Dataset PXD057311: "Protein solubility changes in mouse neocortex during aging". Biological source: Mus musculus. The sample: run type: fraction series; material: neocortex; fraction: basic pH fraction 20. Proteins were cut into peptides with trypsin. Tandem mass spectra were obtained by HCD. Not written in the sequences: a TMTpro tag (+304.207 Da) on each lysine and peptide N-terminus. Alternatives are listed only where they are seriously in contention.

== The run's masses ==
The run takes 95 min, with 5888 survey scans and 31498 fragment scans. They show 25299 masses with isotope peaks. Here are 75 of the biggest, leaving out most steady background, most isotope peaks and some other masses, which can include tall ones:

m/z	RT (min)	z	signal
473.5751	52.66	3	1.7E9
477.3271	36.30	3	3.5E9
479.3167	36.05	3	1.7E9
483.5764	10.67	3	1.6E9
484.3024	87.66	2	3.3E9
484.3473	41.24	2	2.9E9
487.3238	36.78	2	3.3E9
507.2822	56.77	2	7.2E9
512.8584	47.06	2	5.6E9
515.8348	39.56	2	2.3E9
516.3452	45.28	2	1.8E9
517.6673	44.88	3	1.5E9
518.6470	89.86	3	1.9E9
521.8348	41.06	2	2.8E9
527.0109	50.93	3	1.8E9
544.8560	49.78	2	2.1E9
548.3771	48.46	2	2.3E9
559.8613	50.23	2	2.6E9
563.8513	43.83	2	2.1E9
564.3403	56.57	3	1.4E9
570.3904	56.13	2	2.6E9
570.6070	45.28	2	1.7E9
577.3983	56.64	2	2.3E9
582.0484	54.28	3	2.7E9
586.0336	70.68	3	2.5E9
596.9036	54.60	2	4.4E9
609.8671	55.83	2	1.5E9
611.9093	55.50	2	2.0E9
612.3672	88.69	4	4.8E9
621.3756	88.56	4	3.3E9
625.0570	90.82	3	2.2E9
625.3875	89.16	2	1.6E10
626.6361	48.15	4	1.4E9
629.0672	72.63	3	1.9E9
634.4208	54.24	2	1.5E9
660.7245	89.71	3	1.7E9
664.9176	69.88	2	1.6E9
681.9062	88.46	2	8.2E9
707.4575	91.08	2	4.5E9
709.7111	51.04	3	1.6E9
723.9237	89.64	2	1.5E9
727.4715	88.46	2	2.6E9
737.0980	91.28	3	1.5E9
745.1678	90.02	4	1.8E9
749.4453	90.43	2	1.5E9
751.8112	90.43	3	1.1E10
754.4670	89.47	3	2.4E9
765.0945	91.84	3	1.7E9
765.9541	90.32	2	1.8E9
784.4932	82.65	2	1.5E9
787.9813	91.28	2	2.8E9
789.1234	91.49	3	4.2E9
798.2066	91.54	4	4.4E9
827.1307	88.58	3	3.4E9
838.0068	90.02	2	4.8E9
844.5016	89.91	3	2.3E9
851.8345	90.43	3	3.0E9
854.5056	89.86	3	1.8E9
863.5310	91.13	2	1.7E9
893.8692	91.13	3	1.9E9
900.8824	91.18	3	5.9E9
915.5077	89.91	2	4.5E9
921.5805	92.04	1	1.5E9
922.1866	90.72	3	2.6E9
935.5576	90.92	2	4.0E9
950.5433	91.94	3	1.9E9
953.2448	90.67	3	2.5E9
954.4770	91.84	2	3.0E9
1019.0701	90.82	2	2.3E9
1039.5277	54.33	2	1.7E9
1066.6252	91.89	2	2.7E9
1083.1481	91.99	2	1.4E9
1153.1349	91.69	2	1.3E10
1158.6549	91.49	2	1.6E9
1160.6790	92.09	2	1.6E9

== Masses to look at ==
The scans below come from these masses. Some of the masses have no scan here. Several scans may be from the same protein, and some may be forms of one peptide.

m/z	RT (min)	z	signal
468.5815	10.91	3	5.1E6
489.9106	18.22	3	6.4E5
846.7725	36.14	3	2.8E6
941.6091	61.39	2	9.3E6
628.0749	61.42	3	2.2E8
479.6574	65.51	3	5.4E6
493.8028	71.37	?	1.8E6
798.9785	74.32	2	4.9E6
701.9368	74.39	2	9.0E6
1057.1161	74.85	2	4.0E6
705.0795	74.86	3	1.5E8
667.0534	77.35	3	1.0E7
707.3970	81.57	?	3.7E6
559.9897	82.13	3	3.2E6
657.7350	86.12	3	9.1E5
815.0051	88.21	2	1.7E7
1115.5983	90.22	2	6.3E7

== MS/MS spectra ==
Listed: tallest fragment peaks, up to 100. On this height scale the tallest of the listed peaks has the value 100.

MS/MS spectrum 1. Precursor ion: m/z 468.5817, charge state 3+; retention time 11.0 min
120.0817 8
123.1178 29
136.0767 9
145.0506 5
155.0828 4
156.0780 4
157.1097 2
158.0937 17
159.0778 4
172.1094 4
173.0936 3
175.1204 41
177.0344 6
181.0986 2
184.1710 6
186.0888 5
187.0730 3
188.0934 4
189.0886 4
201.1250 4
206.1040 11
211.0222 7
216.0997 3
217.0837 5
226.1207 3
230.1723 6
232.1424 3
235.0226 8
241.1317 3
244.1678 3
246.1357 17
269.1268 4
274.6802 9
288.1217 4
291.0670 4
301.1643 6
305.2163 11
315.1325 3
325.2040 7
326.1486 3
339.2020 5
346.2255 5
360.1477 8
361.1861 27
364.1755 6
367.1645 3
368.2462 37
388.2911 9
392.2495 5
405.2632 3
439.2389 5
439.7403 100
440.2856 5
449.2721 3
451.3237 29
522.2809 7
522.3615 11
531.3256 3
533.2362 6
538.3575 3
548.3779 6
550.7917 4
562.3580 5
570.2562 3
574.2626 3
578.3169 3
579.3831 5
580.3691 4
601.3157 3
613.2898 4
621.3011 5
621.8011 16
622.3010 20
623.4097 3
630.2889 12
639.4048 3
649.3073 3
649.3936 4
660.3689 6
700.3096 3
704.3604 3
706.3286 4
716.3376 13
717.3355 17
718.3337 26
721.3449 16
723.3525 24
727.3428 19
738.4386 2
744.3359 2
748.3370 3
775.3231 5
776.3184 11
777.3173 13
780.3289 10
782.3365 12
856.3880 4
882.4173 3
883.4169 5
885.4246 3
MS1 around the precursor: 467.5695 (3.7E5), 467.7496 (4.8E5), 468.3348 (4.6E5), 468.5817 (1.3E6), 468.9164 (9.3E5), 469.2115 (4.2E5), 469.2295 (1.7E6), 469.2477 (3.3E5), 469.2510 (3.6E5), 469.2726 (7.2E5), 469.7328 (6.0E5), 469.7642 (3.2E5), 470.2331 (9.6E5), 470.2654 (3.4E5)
Proposed sequence: SREPPGDGER (99%)
Labelled peaks: 157.11 is y1-H2O, 158.09 is y1-NH3, 175.12 is y1, 181.10 is y3^2+, 274.68 is b2^2+, 305.22 is whole tag, 339.20 is b3^2+, 361.19 is y3, 364.18 is y7^2+, 367.16 is int(PPGD), 392.25 is b1, 522.28 is b7^2+, 531.33 is b2-NH3, 533.24 is y5, 550.79 is b8^2+, 630.29 is y6, 660.37 is b3-NH3, 727.34 is y7, 856.39 is y8

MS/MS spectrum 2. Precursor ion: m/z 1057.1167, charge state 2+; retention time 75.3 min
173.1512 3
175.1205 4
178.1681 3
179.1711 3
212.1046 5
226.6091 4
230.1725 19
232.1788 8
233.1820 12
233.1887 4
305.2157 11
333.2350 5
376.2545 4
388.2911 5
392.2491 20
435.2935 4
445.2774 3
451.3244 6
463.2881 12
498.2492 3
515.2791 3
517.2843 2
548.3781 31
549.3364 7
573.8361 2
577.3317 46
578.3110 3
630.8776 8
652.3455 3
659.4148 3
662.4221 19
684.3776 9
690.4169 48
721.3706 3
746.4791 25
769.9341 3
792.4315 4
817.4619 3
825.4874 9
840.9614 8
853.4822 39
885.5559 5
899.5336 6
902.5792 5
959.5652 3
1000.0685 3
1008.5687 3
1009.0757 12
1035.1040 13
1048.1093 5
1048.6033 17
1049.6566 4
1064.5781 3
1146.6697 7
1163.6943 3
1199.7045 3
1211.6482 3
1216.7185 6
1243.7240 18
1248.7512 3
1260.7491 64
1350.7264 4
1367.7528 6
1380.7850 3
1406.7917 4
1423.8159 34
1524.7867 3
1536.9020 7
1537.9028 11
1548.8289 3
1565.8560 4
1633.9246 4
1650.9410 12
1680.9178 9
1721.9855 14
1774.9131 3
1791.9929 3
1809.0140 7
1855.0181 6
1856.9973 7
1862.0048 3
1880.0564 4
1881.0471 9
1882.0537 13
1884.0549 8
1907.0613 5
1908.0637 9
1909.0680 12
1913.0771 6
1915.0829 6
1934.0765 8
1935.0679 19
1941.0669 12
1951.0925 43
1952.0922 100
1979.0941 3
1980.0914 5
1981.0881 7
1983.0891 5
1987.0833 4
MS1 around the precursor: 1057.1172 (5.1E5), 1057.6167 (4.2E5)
Proposed sequence: SANIYPNFRPTPK (99%)
Labelled peaks: 212.10 is int(PN), 305.22 is whole tag, 392.25 is b1, 435.29 is a2, 445.28 is b2-H2O, 451.32 is y1, 463.29 is b2, 515.28 is int(PNFR), 548.38 is y2, 549.34 is a3, 573.84 is y7-NH3^2+, 577.33 is b3, 630.88 is y8^2+, 662.42 is a4, 684.38 is b9^2+, 690.42 is b4, 746.48 is y4, 817.46 is y11-NH3^2+, 825.49 is a5, 853.48 is b5, 885.56 is y5-NH3, 902.58 is y5, 1048.11 is prec-H2O^2+, 1048.60 is prec-NH3^2+, 1049.66 is y6, 1064.58 is b7, 1146.67 is y7-NH3, 1163.69 is y7, 1211.65 is b8, 1243.72 is y8-NH3, 1260.75 is y8, 1350.73 is b9-NH3, 1367.75 is b9, 1406.79 is y9-NH3, 1423.82 is y9, 1536.90 is y10, 1537.90 is y10 isotope, 1548.83 is b11-NH3, 1565.86 is b11, 1633.92 is y11-NH3, 1650.94 is y11, 1721.99 is y12

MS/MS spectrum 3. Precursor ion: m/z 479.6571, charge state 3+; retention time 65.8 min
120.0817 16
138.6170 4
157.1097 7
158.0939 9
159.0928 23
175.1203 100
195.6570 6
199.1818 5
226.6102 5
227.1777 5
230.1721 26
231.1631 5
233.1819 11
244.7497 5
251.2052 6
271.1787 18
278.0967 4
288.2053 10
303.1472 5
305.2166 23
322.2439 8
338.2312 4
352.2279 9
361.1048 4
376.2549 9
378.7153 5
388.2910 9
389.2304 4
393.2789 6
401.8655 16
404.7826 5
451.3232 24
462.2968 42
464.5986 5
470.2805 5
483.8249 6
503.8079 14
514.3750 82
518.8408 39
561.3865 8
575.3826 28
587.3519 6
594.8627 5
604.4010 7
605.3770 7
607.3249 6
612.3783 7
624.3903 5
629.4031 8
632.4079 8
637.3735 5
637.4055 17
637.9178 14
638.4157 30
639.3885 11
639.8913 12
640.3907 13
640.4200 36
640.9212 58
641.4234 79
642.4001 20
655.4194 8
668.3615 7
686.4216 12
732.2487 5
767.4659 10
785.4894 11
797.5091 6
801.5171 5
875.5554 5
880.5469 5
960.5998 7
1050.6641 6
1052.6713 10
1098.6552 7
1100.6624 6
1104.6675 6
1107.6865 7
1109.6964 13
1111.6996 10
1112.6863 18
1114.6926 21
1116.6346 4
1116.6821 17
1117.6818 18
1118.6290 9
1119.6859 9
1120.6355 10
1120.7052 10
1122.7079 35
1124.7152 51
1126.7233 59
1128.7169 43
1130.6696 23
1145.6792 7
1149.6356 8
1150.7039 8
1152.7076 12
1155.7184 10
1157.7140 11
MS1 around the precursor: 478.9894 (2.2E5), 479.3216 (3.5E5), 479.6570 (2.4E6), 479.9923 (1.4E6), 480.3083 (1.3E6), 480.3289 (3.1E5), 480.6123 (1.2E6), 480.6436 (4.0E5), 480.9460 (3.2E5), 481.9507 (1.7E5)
Proposed sequence: AKDLILR (95%)
Labelled peaks: 157.11 is y1-H2O, 158.09 is y1-NH3, 175.12 is y1, 271.18 is y2-NH3, 288.21 is y2, 305.22 is whole tag, 376.25 is b1, 404.78 is b2^2+, 462.30 is b3^2+, 514.38 is y4, 518.84 is b4^2+, 575.38 is b5^2+, 612.38 is y5-NH3, 629.40 is y5

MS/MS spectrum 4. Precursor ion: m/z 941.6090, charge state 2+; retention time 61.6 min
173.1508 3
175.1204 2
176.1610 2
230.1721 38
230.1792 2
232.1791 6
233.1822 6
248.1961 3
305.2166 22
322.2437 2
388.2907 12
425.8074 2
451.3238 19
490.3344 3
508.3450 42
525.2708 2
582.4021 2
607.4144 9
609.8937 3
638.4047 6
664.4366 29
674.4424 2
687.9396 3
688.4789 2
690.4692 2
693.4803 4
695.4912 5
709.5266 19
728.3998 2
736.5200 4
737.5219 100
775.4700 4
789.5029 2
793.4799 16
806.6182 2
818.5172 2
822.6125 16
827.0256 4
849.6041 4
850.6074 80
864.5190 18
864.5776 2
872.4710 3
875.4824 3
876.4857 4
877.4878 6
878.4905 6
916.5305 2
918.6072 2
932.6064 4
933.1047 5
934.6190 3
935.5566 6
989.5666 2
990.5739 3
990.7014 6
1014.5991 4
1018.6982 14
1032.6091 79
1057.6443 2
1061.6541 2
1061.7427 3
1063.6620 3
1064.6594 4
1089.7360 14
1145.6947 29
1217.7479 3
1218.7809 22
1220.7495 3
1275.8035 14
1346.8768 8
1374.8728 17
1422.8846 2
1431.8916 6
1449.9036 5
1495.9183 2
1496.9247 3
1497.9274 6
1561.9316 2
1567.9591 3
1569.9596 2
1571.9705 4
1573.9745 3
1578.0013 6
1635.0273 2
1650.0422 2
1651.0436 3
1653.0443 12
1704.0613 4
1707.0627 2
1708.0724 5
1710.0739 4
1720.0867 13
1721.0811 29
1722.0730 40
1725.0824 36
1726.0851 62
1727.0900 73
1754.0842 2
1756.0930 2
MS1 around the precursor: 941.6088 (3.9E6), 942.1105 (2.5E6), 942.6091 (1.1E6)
Proposed sequence: KLPAAEGVGK (99%)
Labelled peaks: 305.22 is whole tag, 451.32 is y1, 490.33 is y2-H2O, 508.35 is y2, 525.27 is int(PAAEGV), 607.41 is y3, 609.89 is b6^2+, 638.40 is b7^2+, 664.44 is y4, 687.94 is b8^2+, 709.53 is a1, 737.52 is b1, 775.47 is y5-H2O, 793.48 is y5, 822.61 is a2, 850.61 is b2, 864.52 is y6, 932.61 is prec-H2O^2+, 933.10 is prec-H2O^2+ isotope, 935.56 is y7, 990.70 is a4, 1014.60 is y8-H2O, 1018.70 is b4, 1032.61 is y8, 1061.74 is a5, 1089.74 is b5, 1145.69 is y9, 1218.78 is b6, 1275.80 is b7, 1346.88 is a8, 1374.87 is b8, 1431.89 is b9

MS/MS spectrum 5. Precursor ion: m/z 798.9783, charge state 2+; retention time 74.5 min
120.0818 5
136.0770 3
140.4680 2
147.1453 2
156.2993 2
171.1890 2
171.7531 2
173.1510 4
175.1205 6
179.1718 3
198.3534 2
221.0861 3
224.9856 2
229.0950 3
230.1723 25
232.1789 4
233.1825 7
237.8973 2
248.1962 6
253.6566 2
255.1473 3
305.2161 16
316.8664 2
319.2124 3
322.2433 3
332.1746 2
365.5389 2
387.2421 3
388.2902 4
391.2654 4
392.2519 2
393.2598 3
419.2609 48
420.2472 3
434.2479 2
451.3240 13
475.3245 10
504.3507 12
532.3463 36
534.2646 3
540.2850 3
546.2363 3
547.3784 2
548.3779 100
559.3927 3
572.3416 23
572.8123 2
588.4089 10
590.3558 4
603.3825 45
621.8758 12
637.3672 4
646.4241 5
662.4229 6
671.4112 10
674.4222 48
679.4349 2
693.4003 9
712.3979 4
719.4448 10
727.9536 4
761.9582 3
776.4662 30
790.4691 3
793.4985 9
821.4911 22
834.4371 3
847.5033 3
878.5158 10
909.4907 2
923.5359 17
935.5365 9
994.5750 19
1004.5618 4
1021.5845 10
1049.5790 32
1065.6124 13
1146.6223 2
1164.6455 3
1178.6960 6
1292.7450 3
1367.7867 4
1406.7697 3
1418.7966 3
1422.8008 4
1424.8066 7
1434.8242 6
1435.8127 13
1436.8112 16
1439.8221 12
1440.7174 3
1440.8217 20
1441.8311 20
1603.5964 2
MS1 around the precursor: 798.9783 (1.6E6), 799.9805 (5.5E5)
Proposed sequence: NIAAFGGNPK (99%)
Labelled peaks: 120.08 is imm. F, 229.10 is int(GGN), 305.22 is whole tag, 391.27 is a1, 419.26 is b1, 451.32 is y1, 504.35 is a2, 532.35 is b2, 548.38 is y2, 603.38 is b3, 646.42 is a4, 662.42 is y3, 674.42 is b4, 719.44 is y4, 776.47 is y5, 790.47 is prec-NH3^2+, 793.50 is a5, 821.49 is b5, 878.52 is b6, 923.54 is y6, 935.54 is b7, 994.58 is y7, 1021.58 is a8, 1049.58 is b8, 1065.61 is y8, 1178.70 is y9

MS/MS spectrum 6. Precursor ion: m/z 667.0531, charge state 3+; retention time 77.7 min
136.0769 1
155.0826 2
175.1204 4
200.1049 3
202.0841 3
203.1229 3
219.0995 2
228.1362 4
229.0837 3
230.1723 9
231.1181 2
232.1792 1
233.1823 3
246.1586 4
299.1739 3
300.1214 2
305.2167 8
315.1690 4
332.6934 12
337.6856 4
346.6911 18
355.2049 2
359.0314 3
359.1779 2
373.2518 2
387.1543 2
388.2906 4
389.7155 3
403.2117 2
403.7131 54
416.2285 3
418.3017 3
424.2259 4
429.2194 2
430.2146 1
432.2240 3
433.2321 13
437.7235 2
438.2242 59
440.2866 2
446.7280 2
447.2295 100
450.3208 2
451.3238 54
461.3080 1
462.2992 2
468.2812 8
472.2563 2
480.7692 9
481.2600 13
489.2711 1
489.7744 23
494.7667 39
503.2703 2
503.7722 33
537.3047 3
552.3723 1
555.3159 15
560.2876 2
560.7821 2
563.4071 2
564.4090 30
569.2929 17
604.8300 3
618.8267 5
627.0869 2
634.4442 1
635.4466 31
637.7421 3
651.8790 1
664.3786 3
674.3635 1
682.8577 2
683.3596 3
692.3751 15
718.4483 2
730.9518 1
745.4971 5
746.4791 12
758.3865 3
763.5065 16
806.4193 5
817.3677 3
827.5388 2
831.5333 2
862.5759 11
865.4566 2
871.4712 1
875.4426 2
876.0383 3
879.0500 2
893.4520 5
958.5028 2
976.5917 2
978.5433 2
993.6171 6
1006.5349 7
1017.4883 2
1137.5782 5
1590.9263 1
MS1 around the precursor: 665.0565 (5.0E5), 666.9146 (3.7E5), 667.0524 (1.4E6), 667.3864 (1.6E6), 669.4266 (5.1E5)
Proposed sequence: YSHNSLMVQAIK (99%)
Labelled peaks: 136.08 is imm. Y, 200.10 is int(QA), 202.08 is int(NS), 203.12 is int(MV-CO), 228.14 is int(VQ), 231.12 is int(MV), 299.17 is int(VQA), 305.22 is whole tag, 315.17 is int(NSL), 337.69 is b3-H2O^2+, 346.69 is b3^2+, 359.18 is int(MVQ), 403.71 is b4^2+, 430.21 is int(MVQA), 438.22 is b5-H2O^2+, 440.29 is a1, 447.23 is b5^2+, 451.32 is y1, 468.28 is b1, 494.77 is b6-H2O^2+, 503.77 is b6^2+, 537.30 is b2-H2O, 555.32 is b2, 560.29 is b7-H2O^2+, 560.78 is b7-NH3^2+, 564.41 is y2, 569.29 is b7^2+, 618.83 is b8^2+, 635.45 is y3, 664.38 is a3, 674.36 is b3-H2O, 682.86 is b9^2+, 683.36 is b9^2+ isotope, 692.38 is b3, 745.50 is y4-H2O, 746.48 is y4-NH3, 763.51 is y4, 806.42 is b4, 862.58 is y5, 865.46 is a5, 875.44 is b5-H2O, 893.45 is b5, 976.59 is y6-NH3, 978.54 is a6, 993.62 is y6, 1006.53 is b6, 1137.58 is b7

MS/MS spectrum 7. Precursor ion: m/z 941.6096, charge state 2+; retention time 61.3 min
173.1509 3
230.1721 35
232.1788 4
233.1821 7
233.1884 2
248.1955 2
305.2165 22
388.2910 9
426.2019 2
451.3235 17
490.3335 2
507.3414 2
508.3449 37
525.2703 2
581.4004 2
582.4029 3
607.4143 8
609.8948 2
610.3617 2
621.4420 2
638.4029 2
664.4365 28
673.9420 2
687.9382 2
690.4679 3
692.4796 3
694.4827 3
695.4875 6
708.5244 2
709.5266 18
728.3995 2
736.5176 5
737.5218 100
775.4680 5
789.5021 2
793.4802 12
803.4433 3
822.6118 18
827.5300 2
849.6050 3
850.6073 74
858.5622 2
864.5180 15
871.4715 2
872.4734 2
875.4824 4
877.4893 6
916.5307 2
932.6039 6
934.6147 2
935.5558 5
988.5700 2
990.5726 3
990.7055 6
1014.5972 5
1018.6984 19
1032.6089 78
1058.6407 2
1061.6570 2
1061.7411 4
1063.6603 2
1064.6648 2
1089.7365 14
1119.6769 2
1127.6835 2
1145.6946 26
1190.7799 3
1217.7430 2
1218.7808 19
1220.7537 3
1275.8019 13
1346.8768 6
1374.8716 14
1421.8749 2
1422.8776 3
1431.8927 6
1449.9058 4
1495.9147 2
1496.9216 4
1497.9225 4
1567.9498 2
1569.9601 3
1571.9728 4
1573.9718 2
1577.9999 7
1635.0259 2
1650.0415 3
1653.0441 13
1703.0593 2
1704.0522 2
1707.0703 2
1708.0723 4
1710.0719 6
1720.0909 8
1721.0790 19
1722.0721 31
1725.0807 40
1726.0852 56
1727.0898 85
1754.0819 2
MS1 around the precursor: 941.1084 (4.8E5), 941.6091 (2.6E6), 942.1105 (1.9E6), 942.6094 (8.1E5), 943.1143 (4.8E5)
The same precursor as scan 4 and at about the same time. The peaks in common include scan 4's y2, y3, y4, y5, y6, y7, y8 and y9.
Proposed sequence: KLPAAEGVGK (99%)
Labelled peaks: 305.22 is whole tag, 426.20 is int(PAAEG), 451.32 is y1, 490.33 is y2-H2O, 508.34 is y2, 525.27 is int(PAAEGV), 607.41 is y3, 609.89 is b6^2+, 638.40 is b7^2+, 664.44 is y4, 687.94 is b8^2+, 709.53 is a1, 737.52 is b1, 775.47 is y5-H2O, 793.48 is y5, 822.61 is a2, 850.61 is b2, 864.52 is y6, 932.60 is prec-H2O^2+, 935.56 is y7, 990.71 is a4, 1014.60 is y8-H2O, 1018.70 is b4, 1032.61 is y8, 1061.74 is a5, 1089.74 is b5, 1127.68 is y9-H2O, 1145.69 is y9, 1190.78 is a6, 1218.78 is b6, 1275.80 is b7, 1346.88 is a8, 1374.87 is b8, 1431.89 is b9

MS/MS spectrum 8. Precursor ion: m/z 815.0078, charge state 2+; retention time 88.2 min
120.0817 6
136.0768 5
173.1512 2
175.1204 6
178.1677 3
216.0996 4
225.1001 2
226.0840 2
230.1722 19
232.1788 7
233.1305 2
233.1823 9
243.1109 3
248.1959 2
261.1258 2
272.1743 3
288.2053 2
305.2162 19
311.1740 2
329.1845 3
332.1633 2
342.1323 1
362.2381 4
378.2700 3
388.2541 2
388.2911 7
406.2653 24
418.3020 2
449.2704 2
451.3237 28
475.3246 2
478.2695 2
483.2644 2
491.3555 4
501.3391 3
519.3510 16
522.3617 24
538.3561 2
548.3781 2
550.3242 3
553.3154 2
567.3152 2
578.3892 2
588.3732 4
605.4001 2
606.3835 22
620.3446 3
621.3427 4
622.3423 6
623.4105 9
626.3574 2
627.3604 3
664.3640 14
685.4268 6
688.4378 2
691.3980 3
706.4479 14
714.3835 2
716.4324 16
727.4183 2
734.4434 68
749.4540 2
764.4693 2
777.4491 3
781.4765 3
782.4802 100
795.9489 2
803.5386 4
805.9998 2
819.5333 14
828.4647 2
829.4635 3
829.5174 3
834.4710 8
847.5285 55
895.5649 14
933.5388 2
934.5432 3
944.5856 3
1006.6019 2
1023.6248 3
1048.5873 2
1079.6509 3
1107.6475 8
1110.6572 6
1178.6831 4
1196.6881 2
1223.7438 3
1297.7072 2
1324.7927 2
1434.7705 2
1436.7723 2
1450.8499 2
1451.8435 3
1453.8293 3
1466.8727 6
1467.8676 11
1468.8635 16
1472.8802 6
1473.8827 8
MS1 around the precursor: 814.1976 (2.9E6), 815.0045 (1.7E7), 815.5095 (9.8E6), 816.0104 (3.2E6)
Proposed sequence: TLSQLPYAK (99%)
Labelled peaks: 136.08 is imm. Y, 216.10 is int(SQ), 233.13 is int(PY-CO), 261.13 is int(PY), 305.22 is whole tag, 311.17 is int(LSQ-H2O), 329.18 is int(LSQ), 332.16 is int(PYA), 378.27 is a1, 406.27 is b1, 451.32 is y1, 491.36 is a2, 501.34 is b2-H2O, 519.35 is b2, 522.36 is y2, 578.39 is a3, 588.37 is b3-H2O, 606.38 is b3, 685.43 is y3, 706.45 is a4, 716.43 is b4-H2O, 734.44 is b4, 764.47 is y4-H2O, 782.48 is y4, 806.00 is prec-H2O^2+, 819.53 is a5, 829.52 is b5-H2O, 847.53 is b5, 895.56 is y5, 944.59 is b6, 1006.60 is y6-NH3, 1023.62 is y6, 1079.65 is a7, 1107.65 is b7, 1110.66 is y7, 1178.68 is b8, 1223.74 is y8

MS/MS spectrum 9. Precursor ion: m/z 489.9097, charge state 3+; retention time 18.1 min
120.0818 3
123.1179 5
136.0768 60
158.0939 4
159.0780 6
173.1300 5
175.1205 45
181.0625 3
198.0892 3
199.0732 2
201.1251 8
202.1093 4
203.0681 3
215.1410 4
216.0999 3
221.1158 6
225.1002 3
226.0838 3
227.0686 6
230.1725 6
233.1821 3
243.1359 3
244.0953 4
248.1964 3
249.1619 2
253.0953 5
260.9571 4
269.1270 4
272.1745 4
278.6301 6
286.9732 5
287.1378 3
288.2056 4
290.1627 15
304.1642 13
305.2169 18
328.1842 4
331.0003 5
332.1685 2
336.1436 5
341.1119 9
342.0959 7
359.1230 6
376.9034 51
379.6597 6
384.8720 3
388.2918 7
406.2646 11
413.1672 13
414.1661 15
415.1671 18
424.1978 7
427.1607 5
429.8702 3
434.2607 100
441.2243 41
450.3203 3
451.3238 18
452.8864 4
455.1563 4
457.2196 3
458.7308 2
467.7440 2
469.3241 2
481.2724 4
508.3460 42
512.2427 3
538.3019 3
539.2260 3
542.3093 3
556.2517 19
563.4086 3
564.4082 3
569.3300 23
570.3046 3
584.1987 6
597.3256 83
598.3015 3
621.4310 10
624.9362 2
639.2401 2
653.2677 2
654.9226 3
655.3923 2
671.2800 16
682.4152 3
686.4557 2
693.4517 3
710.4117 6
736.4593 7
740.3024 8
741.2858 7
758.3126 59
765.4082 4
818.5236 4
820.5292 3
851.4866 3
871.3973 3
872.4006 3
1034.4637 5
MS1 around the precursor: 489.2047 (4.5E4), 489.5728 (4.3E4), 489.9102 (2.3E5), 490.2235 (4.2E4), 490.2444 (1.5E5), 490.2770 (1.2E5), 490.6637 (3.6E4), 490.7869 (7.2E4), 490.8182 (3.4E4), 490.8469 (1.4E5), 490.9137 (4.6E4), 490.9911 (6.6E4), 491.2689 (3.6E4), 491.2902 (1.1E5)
Proposed sequence: EYISDDHER (99%)
Labelled peaks: 136.08 is imm. Y, 158.09 is y1-NH3, 173.13 is int(IS-CO), 175.12 is y1, 201.13 is int(IS), 203.07 is int(SD), 221.12 is y3^2+, 225.10 is int(DH-CO), 253.10 is int(DH), 278.63 is y4^2+, 287.14 is y2-NH3, 304.16 is y2, 305.22 is whole tag, 336.14 is y5^2+, 379.66 is y6^2+, 406.26 is a1, 424.20 is y3-NH3, 434.26 is b1, 441.22 is y3, 455.16 is int(SDDH), 539.23 is y4-NH3, 556.25 is y4, 569.33 is a2, 597.33 is b2, 653.27 is y5-H2O, 671.28 is y5, 682.42 is a3, 710.41 is b3, 740.30 is y6-H2O, 741.29 is y6-NH3, 758.31 is y6, 871.40 is y7, 872.40 is y7 isotope, 1034.46 is y8

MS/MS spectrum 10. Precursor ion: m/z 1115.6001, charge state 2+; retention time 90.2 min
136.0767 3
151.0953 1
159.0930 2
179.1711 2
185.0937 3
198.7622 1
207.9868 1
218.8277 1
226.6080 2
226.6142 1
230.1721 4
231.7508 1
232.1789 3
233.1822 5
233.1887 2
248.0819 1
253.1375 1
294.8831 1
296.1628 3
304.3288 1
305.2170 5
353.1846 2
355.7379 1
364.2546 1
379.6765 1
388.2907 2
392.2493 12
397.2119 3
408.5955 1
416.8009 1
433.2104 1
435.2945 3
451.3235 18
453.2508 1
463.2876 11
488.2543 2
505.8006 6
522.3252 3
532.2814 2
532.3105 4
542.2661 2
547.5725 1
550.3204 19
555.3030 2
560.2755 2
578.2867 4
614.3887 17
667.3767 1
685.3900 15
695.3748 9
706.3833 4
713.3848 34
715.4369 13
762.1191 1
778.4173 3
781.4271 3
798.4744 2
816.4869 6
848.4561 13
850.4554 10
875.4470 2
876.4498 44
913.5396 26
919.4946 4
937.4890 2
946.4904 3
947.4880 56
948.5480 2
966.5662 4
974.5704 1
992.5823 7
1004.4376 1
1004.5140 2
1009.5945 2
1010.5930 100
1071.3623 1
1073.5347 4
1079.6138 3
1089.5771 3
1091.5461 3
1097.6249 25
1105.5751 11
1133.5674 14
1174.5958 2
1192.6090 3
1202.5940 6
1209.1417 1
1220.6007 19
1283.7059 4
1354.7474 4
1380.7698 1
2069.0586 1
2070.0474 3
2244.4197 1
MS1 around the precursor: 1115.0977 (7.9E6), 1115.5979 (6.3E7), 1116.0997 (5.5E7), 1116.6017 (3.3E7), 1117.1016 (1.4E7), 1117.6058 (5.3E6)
Proposed sequence: SASYYAWSPPTTYK (99%)
Labelled peaks: 136.08 is imm. Y, 159.09 is imm. W, 185.09 is int(SP), 296.16 is int(PPT), 305.22 is whole tag, 364.25 is a1, 392.25 is b1, 397.21 is int(PPTT), 435.29 is a2, 451.32 is y1, 463.29 is b2, 522.33 is a3, 532.31 is b3-H2O, 550.32 is b3, 560.28 is int(PPTTY), 614.39 is y2, 685.39 is a4, 695.37 is b4-H2O, 713.38 is b4, 715.44 is y3, 798.47 is y4-H2O, 816.49 is y4, 848.46 is a5, 875.45 is y12-H2O^2+, 876.45 is b5, 913.54 is y5, 919.49 is a6, 947.49 is b6, 992.58 is y6-H2O, 1010.59 is y6, 1079.61 is y7-H2O, 1097.62 is y7, 1105.58 is a7, 1133.57 is b7, 1192.61 is a8, 1202.59 is b8-H2O, 1220.60 is b8, 1283.71 is y8, 1354.75 is y9

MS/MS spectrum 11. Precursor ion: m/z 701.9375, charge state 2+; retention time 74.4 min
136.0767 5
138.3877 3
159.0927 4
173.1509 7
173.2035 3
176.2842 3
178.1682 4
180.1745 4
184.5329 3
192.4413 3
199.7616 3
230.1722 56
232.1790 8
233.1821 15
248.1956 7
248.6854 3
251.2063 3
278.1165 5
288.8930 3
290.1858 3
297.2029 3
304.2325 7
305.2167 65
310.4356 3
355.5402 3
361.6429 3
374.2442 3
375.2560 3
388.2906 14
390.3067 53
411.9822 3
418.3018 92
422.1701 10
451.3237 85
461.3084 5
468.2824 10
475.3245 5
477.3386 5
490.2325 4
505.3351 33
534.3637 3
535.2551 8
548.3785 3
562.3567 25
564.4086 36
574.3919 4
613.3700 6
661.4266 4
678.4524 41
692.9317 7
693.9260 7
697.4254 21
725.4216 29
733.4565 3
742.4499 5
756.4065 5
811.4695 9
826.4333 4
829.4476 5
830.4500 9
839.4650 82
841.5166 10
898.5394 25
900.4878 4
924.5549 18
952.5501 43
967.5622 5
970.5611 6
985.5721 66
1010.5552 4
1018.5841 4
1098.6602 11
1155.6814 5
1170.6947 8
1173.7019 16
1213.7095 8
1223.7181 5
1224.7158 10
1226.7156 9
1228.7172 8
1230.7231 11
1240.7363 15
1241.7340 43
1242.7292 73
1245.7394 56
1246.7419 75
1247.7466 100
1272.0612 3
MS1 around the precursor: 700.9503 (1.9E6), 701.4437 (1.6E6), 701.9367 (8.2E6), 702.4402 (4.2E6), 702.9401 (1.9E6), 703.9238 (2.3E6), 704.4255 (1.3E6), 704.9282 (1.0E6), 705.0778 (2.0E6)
Proposed sequence: ISGYNIK (99%)
Labelled peaks: 136.08 is imm. Y, 278.12 is int(YN), 305.22 is whole tag, 390.31 is a1, 418.30 is b1, 422.17 is int(SGYN), 451.32 is y1, 477.34 is a2, 505.34 is b2, 534.36 is a3, 562.36 is b3, 564.41 is y2, 661.43 is y3-NH3, 678.45 is y3, 692.93 is prec-H2O^2+, 697.43 is a4, 725.42 is b4, 811.47 is a5, 839.47 is b5, 841.52 is y4, 898.54 is y5, 924.55 is a6, 952.55 is b6, 967.56 is y6-H2O, 985.57 is y6

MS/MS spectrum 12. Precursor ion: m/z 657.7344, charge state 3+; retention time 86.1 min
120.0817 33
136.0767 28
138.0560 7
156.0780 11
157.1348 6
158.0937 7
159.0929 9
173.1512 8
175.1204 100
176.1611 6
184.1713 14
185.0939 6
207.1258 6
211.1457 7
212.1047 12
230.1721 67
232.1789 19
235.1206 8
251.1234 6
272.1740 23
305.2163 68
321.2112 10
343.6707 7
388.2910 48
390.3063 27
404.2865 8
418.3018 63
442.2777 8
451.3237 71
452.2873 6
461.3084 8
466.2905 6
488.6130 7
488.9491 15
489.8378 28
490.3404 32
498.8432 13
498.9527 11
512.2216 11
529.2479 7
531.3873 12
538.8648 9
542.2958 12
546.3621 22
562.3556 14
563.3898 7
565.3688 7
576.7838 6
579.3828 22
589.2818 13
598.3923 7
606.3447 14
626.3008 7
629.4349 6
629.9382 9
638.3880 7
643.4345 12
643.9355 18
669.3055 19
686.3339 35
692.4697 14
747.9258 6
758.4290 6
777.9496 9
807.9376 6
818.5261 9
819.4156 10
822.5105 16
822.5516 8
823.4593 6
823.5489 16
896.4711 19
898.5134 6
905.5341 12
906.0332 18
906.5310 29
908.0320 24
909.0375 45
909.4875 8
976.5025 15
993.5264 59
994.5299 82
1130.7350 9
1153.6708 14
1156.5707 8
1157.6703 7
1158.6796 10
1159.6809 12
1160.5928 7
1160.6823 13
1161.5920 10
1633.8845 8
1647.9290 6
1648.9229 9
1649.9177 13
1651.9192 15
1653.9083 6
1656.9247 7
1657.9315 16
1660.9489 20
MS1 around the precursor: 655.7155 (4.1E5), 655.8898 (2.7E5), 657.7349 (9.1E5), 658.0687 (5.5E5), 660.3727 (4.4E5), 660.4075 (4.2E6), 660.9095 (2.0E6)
Proposed sequence: IQKPPLPPAMDR (99%)
Labelled peaks: 158.09 is y1-NH3, 175.12 is y1, 305.22 is whole tag, 343.67 is y6^2+, 390.31 is a1, 418.30 is b1, 489.84 is b3^2+, 490.34 is b3^2+ isotope, 512.22 is int(PPAMD), 546.36 is b2, 589.28 is y5, 643.43 is b6^2+, 643.94 is b6^2+ isotope, 669.31 is y6-NH3, 686.33 is y6, 896.47 is y8, 976.50 is y9-NH3, 993.53 is y9

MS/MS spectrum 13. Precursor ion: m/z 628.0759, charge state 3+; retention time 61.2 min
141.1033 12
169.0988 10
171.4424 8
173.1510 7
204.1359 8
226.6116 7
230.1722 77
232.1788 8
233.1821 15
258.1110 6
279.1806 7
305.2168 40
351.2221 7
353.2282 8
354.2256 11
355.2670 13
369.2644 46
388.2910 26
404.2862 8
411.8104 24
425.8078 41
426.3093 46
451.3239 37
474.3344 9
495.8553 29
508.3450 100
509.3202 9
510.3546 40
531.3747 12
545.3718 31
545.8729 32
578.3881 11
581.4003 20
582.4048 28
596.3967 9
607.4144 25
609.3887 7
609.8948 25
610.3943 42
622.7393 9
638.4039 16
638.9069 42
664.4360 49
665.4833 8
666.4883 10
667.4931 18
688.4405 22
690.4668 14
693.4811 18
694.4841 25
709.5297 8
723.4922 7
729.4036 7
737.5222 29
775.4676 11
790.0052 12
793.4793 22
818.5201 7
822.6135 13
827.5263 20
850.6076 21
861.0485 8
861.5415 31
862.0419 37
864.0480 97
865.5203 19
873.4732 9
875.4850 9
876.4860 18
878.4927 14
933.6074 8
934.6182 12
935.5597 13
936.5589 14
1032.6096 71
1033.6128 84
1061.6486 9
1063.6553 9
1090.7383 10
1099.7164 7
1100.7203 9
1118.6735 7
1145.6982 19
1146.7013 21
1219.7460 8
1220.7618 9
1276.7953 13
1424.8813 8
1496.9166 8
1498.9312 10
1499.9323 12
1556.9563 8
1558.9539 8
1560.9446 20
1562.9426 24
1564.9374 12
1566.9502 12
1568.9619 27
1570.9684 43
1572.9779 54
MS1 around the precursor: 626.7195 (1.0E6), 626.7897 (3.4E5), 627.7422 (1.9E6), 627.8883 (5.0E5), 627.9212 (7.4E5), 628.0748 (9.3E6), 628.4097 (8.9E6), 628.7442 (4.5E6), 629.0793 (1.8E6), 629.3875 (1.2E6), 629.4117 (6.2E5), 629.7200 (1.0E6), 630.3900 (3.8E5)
Same neutral mass as scan 7, in a different charge state and at about the same time. The peaks in common include scan 7's y1, y2, y3, y4, y5, y7, y8 and y9.
Proposed sequence: KLPAAEGVGK (99%)
Labelled peaks: 258.11 is int(AEG), 305.22 is whole tag, 369.26 is b1^2+, 425.81 is b2^2+, 451.32 is y1, 474.33 is b3^2+, 508.35 is y2, 545.37 is b5^2+, 545.87 is b5^2+ isotope, 607.41 is y3, 609.89 is b6^2+, 638.40 is b7^2+, 664.44 is y4, 709.53 is a1, 737.52 is b1, 775.47 is y5-H2O, 793.48 is y5, 822.61 is a2, 850.61 is b2, 935.56 is y7, 936.56 is y7 isotope, 1032.61 is y8, 1033.61 is y8 isotope, 1145.70 is y9, 1146.70 is y9 isotope

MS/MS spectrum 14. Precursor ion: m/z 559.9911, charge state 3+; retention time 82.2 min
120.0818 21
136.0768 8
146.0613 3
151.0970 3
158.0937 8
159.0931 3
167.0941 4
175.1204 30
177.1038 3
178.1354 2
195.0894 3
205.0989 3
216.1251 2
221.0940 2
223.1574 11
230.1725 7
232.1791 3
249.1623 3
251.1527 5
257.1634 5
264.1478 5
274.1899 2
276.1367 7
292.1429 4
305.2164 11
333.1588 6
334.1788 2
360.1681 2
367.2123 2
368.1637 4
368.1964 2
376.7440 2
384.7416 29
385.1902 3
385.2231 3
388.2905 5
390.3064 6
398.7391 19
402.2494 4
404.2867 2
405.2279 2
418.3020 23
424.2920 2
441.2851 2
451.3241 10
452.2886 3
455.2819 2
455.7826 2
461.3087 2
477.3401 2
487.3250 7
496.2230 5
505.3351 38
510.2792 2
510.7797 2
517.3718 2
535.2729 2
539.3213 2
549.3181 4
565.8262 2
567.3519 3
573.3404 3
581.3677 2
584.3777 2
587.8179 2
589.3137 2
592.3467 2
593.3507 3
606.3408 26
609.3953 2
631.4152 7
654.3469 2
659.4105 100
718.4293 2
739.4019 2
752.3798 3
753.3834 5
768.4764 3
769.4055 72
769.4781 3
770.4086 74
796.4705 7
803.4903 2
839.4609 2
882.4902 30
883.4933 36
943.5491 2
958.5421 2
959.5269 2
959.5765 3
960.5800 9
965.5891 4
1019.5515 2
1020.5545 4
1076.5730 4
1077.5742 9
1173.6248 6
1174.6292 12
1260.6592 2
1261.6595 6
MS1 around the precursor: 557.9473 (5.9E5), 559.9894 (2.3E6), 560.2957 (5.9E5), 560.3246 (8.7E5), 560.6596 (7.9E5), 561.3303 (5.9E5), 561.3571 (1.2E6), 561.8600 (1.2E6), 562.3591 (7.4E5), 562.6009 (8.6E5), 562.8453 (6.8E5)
Proposed sequence: LSPGHIYGFQVR (99%)
Labelled peaks: 120.08 is imm. F, 136.08 is imm. Y, 158.09 is y1-NH3, 167.09 is int(GH-CO), 175.12 is y1, 177.10 is int(GF-CO), 195.09 is int(GH), 205.10 is int(GF), 221.09 is int(YG), 223.16 is int(HI-CO), 251.15 is int(HI), 257.16 is y2-NH3, 274.19 is y2, 276.14 is int(FQ), 292.14 is int(PGH), 305.22 is whole tag, 333.16 is int(GFQ), 334.18 is int(IYG), 368.16 is int(YGF), 385.22 is y3-NH3, 390.31 is a1, 398.74 is b5^2+, 402.25 is y3, 405.23 is int(PGHI), 418.30 is b1, 455.28 is b6^2+, 455.78 is b6^2+ isotope, 477.34 is a2, 487.33 is b2-H2O, 496.22 is int(YGFQ), 505.34 is b2, 510.28 is y8^2+, 549.32 is y4, 584.38 is b3-H2O, 589.31 is y5-NH3, 606.34 is y5, 631.42 is a4, 659.41 is b4, 752.38 is y6-NH3, 768.48 is a5, 769.41 is y6, 796.47 is b5, 882.49 is y7, 1019.55 is y8, 1076.57 is y9, 1173.62 is y10, 1260.66 is y11

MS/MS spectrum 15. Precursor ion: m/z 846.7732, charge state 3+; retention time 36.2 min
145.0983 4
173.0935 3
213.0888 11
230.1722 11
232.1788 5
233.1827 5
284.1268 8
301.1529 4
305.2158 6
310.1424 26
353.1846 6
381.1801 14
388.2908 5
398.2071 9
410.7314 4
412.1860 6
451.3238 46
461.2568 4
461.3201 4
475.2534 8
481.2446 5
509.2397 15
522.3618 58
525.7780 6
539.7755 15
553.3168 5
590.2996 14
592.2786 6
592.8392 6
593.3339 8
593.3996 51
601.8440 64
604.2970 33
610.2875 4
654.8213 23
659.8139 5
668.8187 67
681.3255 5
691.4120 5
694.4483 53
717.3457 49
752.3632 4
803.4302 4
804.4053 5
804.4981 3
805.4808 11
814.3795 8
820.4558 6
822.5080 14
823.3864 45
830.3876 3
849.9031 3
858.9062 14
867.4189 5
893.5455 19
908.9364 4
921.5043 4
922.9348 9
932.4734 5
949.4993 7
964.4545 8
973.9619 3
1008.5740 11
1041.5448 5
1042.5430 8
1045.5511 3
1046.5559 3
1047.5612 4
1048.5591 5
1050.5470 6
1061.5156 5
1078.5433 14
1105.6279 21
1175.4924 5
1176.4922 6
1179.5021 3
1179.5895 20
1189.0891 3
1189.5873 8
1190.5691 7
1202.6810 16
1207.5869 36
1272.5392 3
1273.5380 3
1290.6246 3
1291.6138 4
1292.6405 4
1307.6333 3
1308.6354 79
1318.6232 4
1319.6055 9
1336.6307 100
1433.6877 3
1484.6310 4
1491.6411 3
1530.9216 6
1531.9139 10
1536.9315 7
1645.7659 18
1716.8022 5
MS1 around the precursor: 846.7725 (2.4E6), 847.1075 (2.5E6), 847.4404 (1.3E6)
Proposed sequence: RTEEEEEEPPDAQTAAK (99%)
Labelled peaks: 145.10 is int(TA-CO), 173.09 is int(TA), 213.09 is int(PD), 284.13 is int(PDA), 301.15 is int(AQT), 305.22 is whole tag, 310.14 is int(PPD), 381.18 is int(PPDA), 410.73 is b4^2+, 412.19 is int(PDAQ), 451.32 is y1, 461.32 is b1, 475.25 is b5^2+, 509.24 is int(PPDAQ), 522.36 is y2, 539.78 is b6^2+, 553.32 is y8^2+, 592.84 is y9-H2O^2+, 593.33 is y9-NH3^2+, 593.40 is y3, 601.84 is y9^2+, 604.30 is b7^2+, 610.29 is int(PPDAQT), 659.81 is b8-H2O^2+, 668.82 is b8^2+, 691.41 is b3, 694.45 is y4, 717.35 is b9^2+, 803.43 is b4-NH3, 804.50 is y5-H2O, 805.48 is y5-NH3, 814.38 is b11-H2O^2+, 820.46 is b4, 822.51 is y5, 823.39 is b11^2+, 849.90 is b12-H2O^2+, 858.91 is b12^2+, 893.55 is y6, 921.50 is a5, 922.93 is b13^2+, 932.47 is b5-NH3, 949.50 is b5, 964.45 is b14-H2O^2+, 1008.57 is y7, 1050.55 is a6, 1061.52 is b6-NH3, 1078.54 is b6, 1105.63 is y8, 1179.59 is a7, 1190.57 is b7-NH3, 1202.68 is y9, 1207.59 is b7, 1308.64 is a8, 1318.62 is b8-H2O, 1319.61 is b8-NH3, 1336.63 is b8, 1433.69 is b9, 1645.77 is b11, 1716.80 is b12

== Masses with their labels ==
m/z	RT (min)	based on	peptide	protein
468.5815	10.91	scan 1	SREPPGDGER	Ildr2
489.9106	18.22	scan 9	EYISDDHER	Ubr1
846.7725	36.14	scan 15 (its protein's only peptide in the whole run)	RTEEEEEEPPDAQTAAK	Rgs10 (rests on one peptide)
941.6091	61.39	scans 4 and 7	KLPAAEGVGK	Wdr7
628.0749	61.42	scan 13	KLPAAEGVGK	Wdr7
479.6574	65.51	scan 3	AKDLILR	Stk38l
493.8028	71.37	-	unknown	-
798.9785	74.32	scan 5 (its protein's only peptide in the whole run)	NIAAFGGNPK	Bche (rests on one peptide)
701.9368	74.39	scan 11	ISGYNIK	Ubr1
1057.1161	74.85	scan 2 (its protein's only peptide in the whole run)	SANIYPNFRPTPK	Ndufb4 (rests on one peptide)
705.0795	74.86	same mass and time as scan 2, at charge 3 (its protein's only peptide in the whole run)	SANIYPNFRPTPK	Ndufb4 (rests on one peptide)
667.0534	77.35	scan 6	YSHNSLMVQAIK	Wdr7
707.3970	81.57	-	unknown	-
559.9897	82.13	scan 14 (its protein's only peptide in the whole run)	LSPGHIYGFQVR	Ephb6 (rests on one peptide)
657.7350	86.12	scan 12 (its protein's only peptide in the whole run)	IQKPPLPPAMDR	Lcp2 (rests on one peptide)
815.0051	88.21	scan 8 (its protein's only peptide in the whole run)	TLSQLPYAK	Sh3rf3 (rests on one peptide)
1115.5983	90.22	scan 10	SASYYAWSPPTTYK	Ildr2

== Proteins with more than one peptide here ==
- Scans 1 and 10: 2 peptides of Immunoglobulin-like domain-containing receptor 2 (Ildr2, B5TVM2). These scans cover residues 497-506 and 577-590 of its 661 residues.
- Scans 4, 6, 7 and 13: 2 peptides of WD repeat-containing protein 7 (Wdr7, Q920I9). These scans cover residues 669-680 and 868-877 of its 1489 residues.
- Scans 9 and 11: 2 peptides of E3 ubiquitin-protein ligase UBR1 (Ubr1, O70481). These scans cover residues 402-410 and 1246-1252 of its 1757 residues.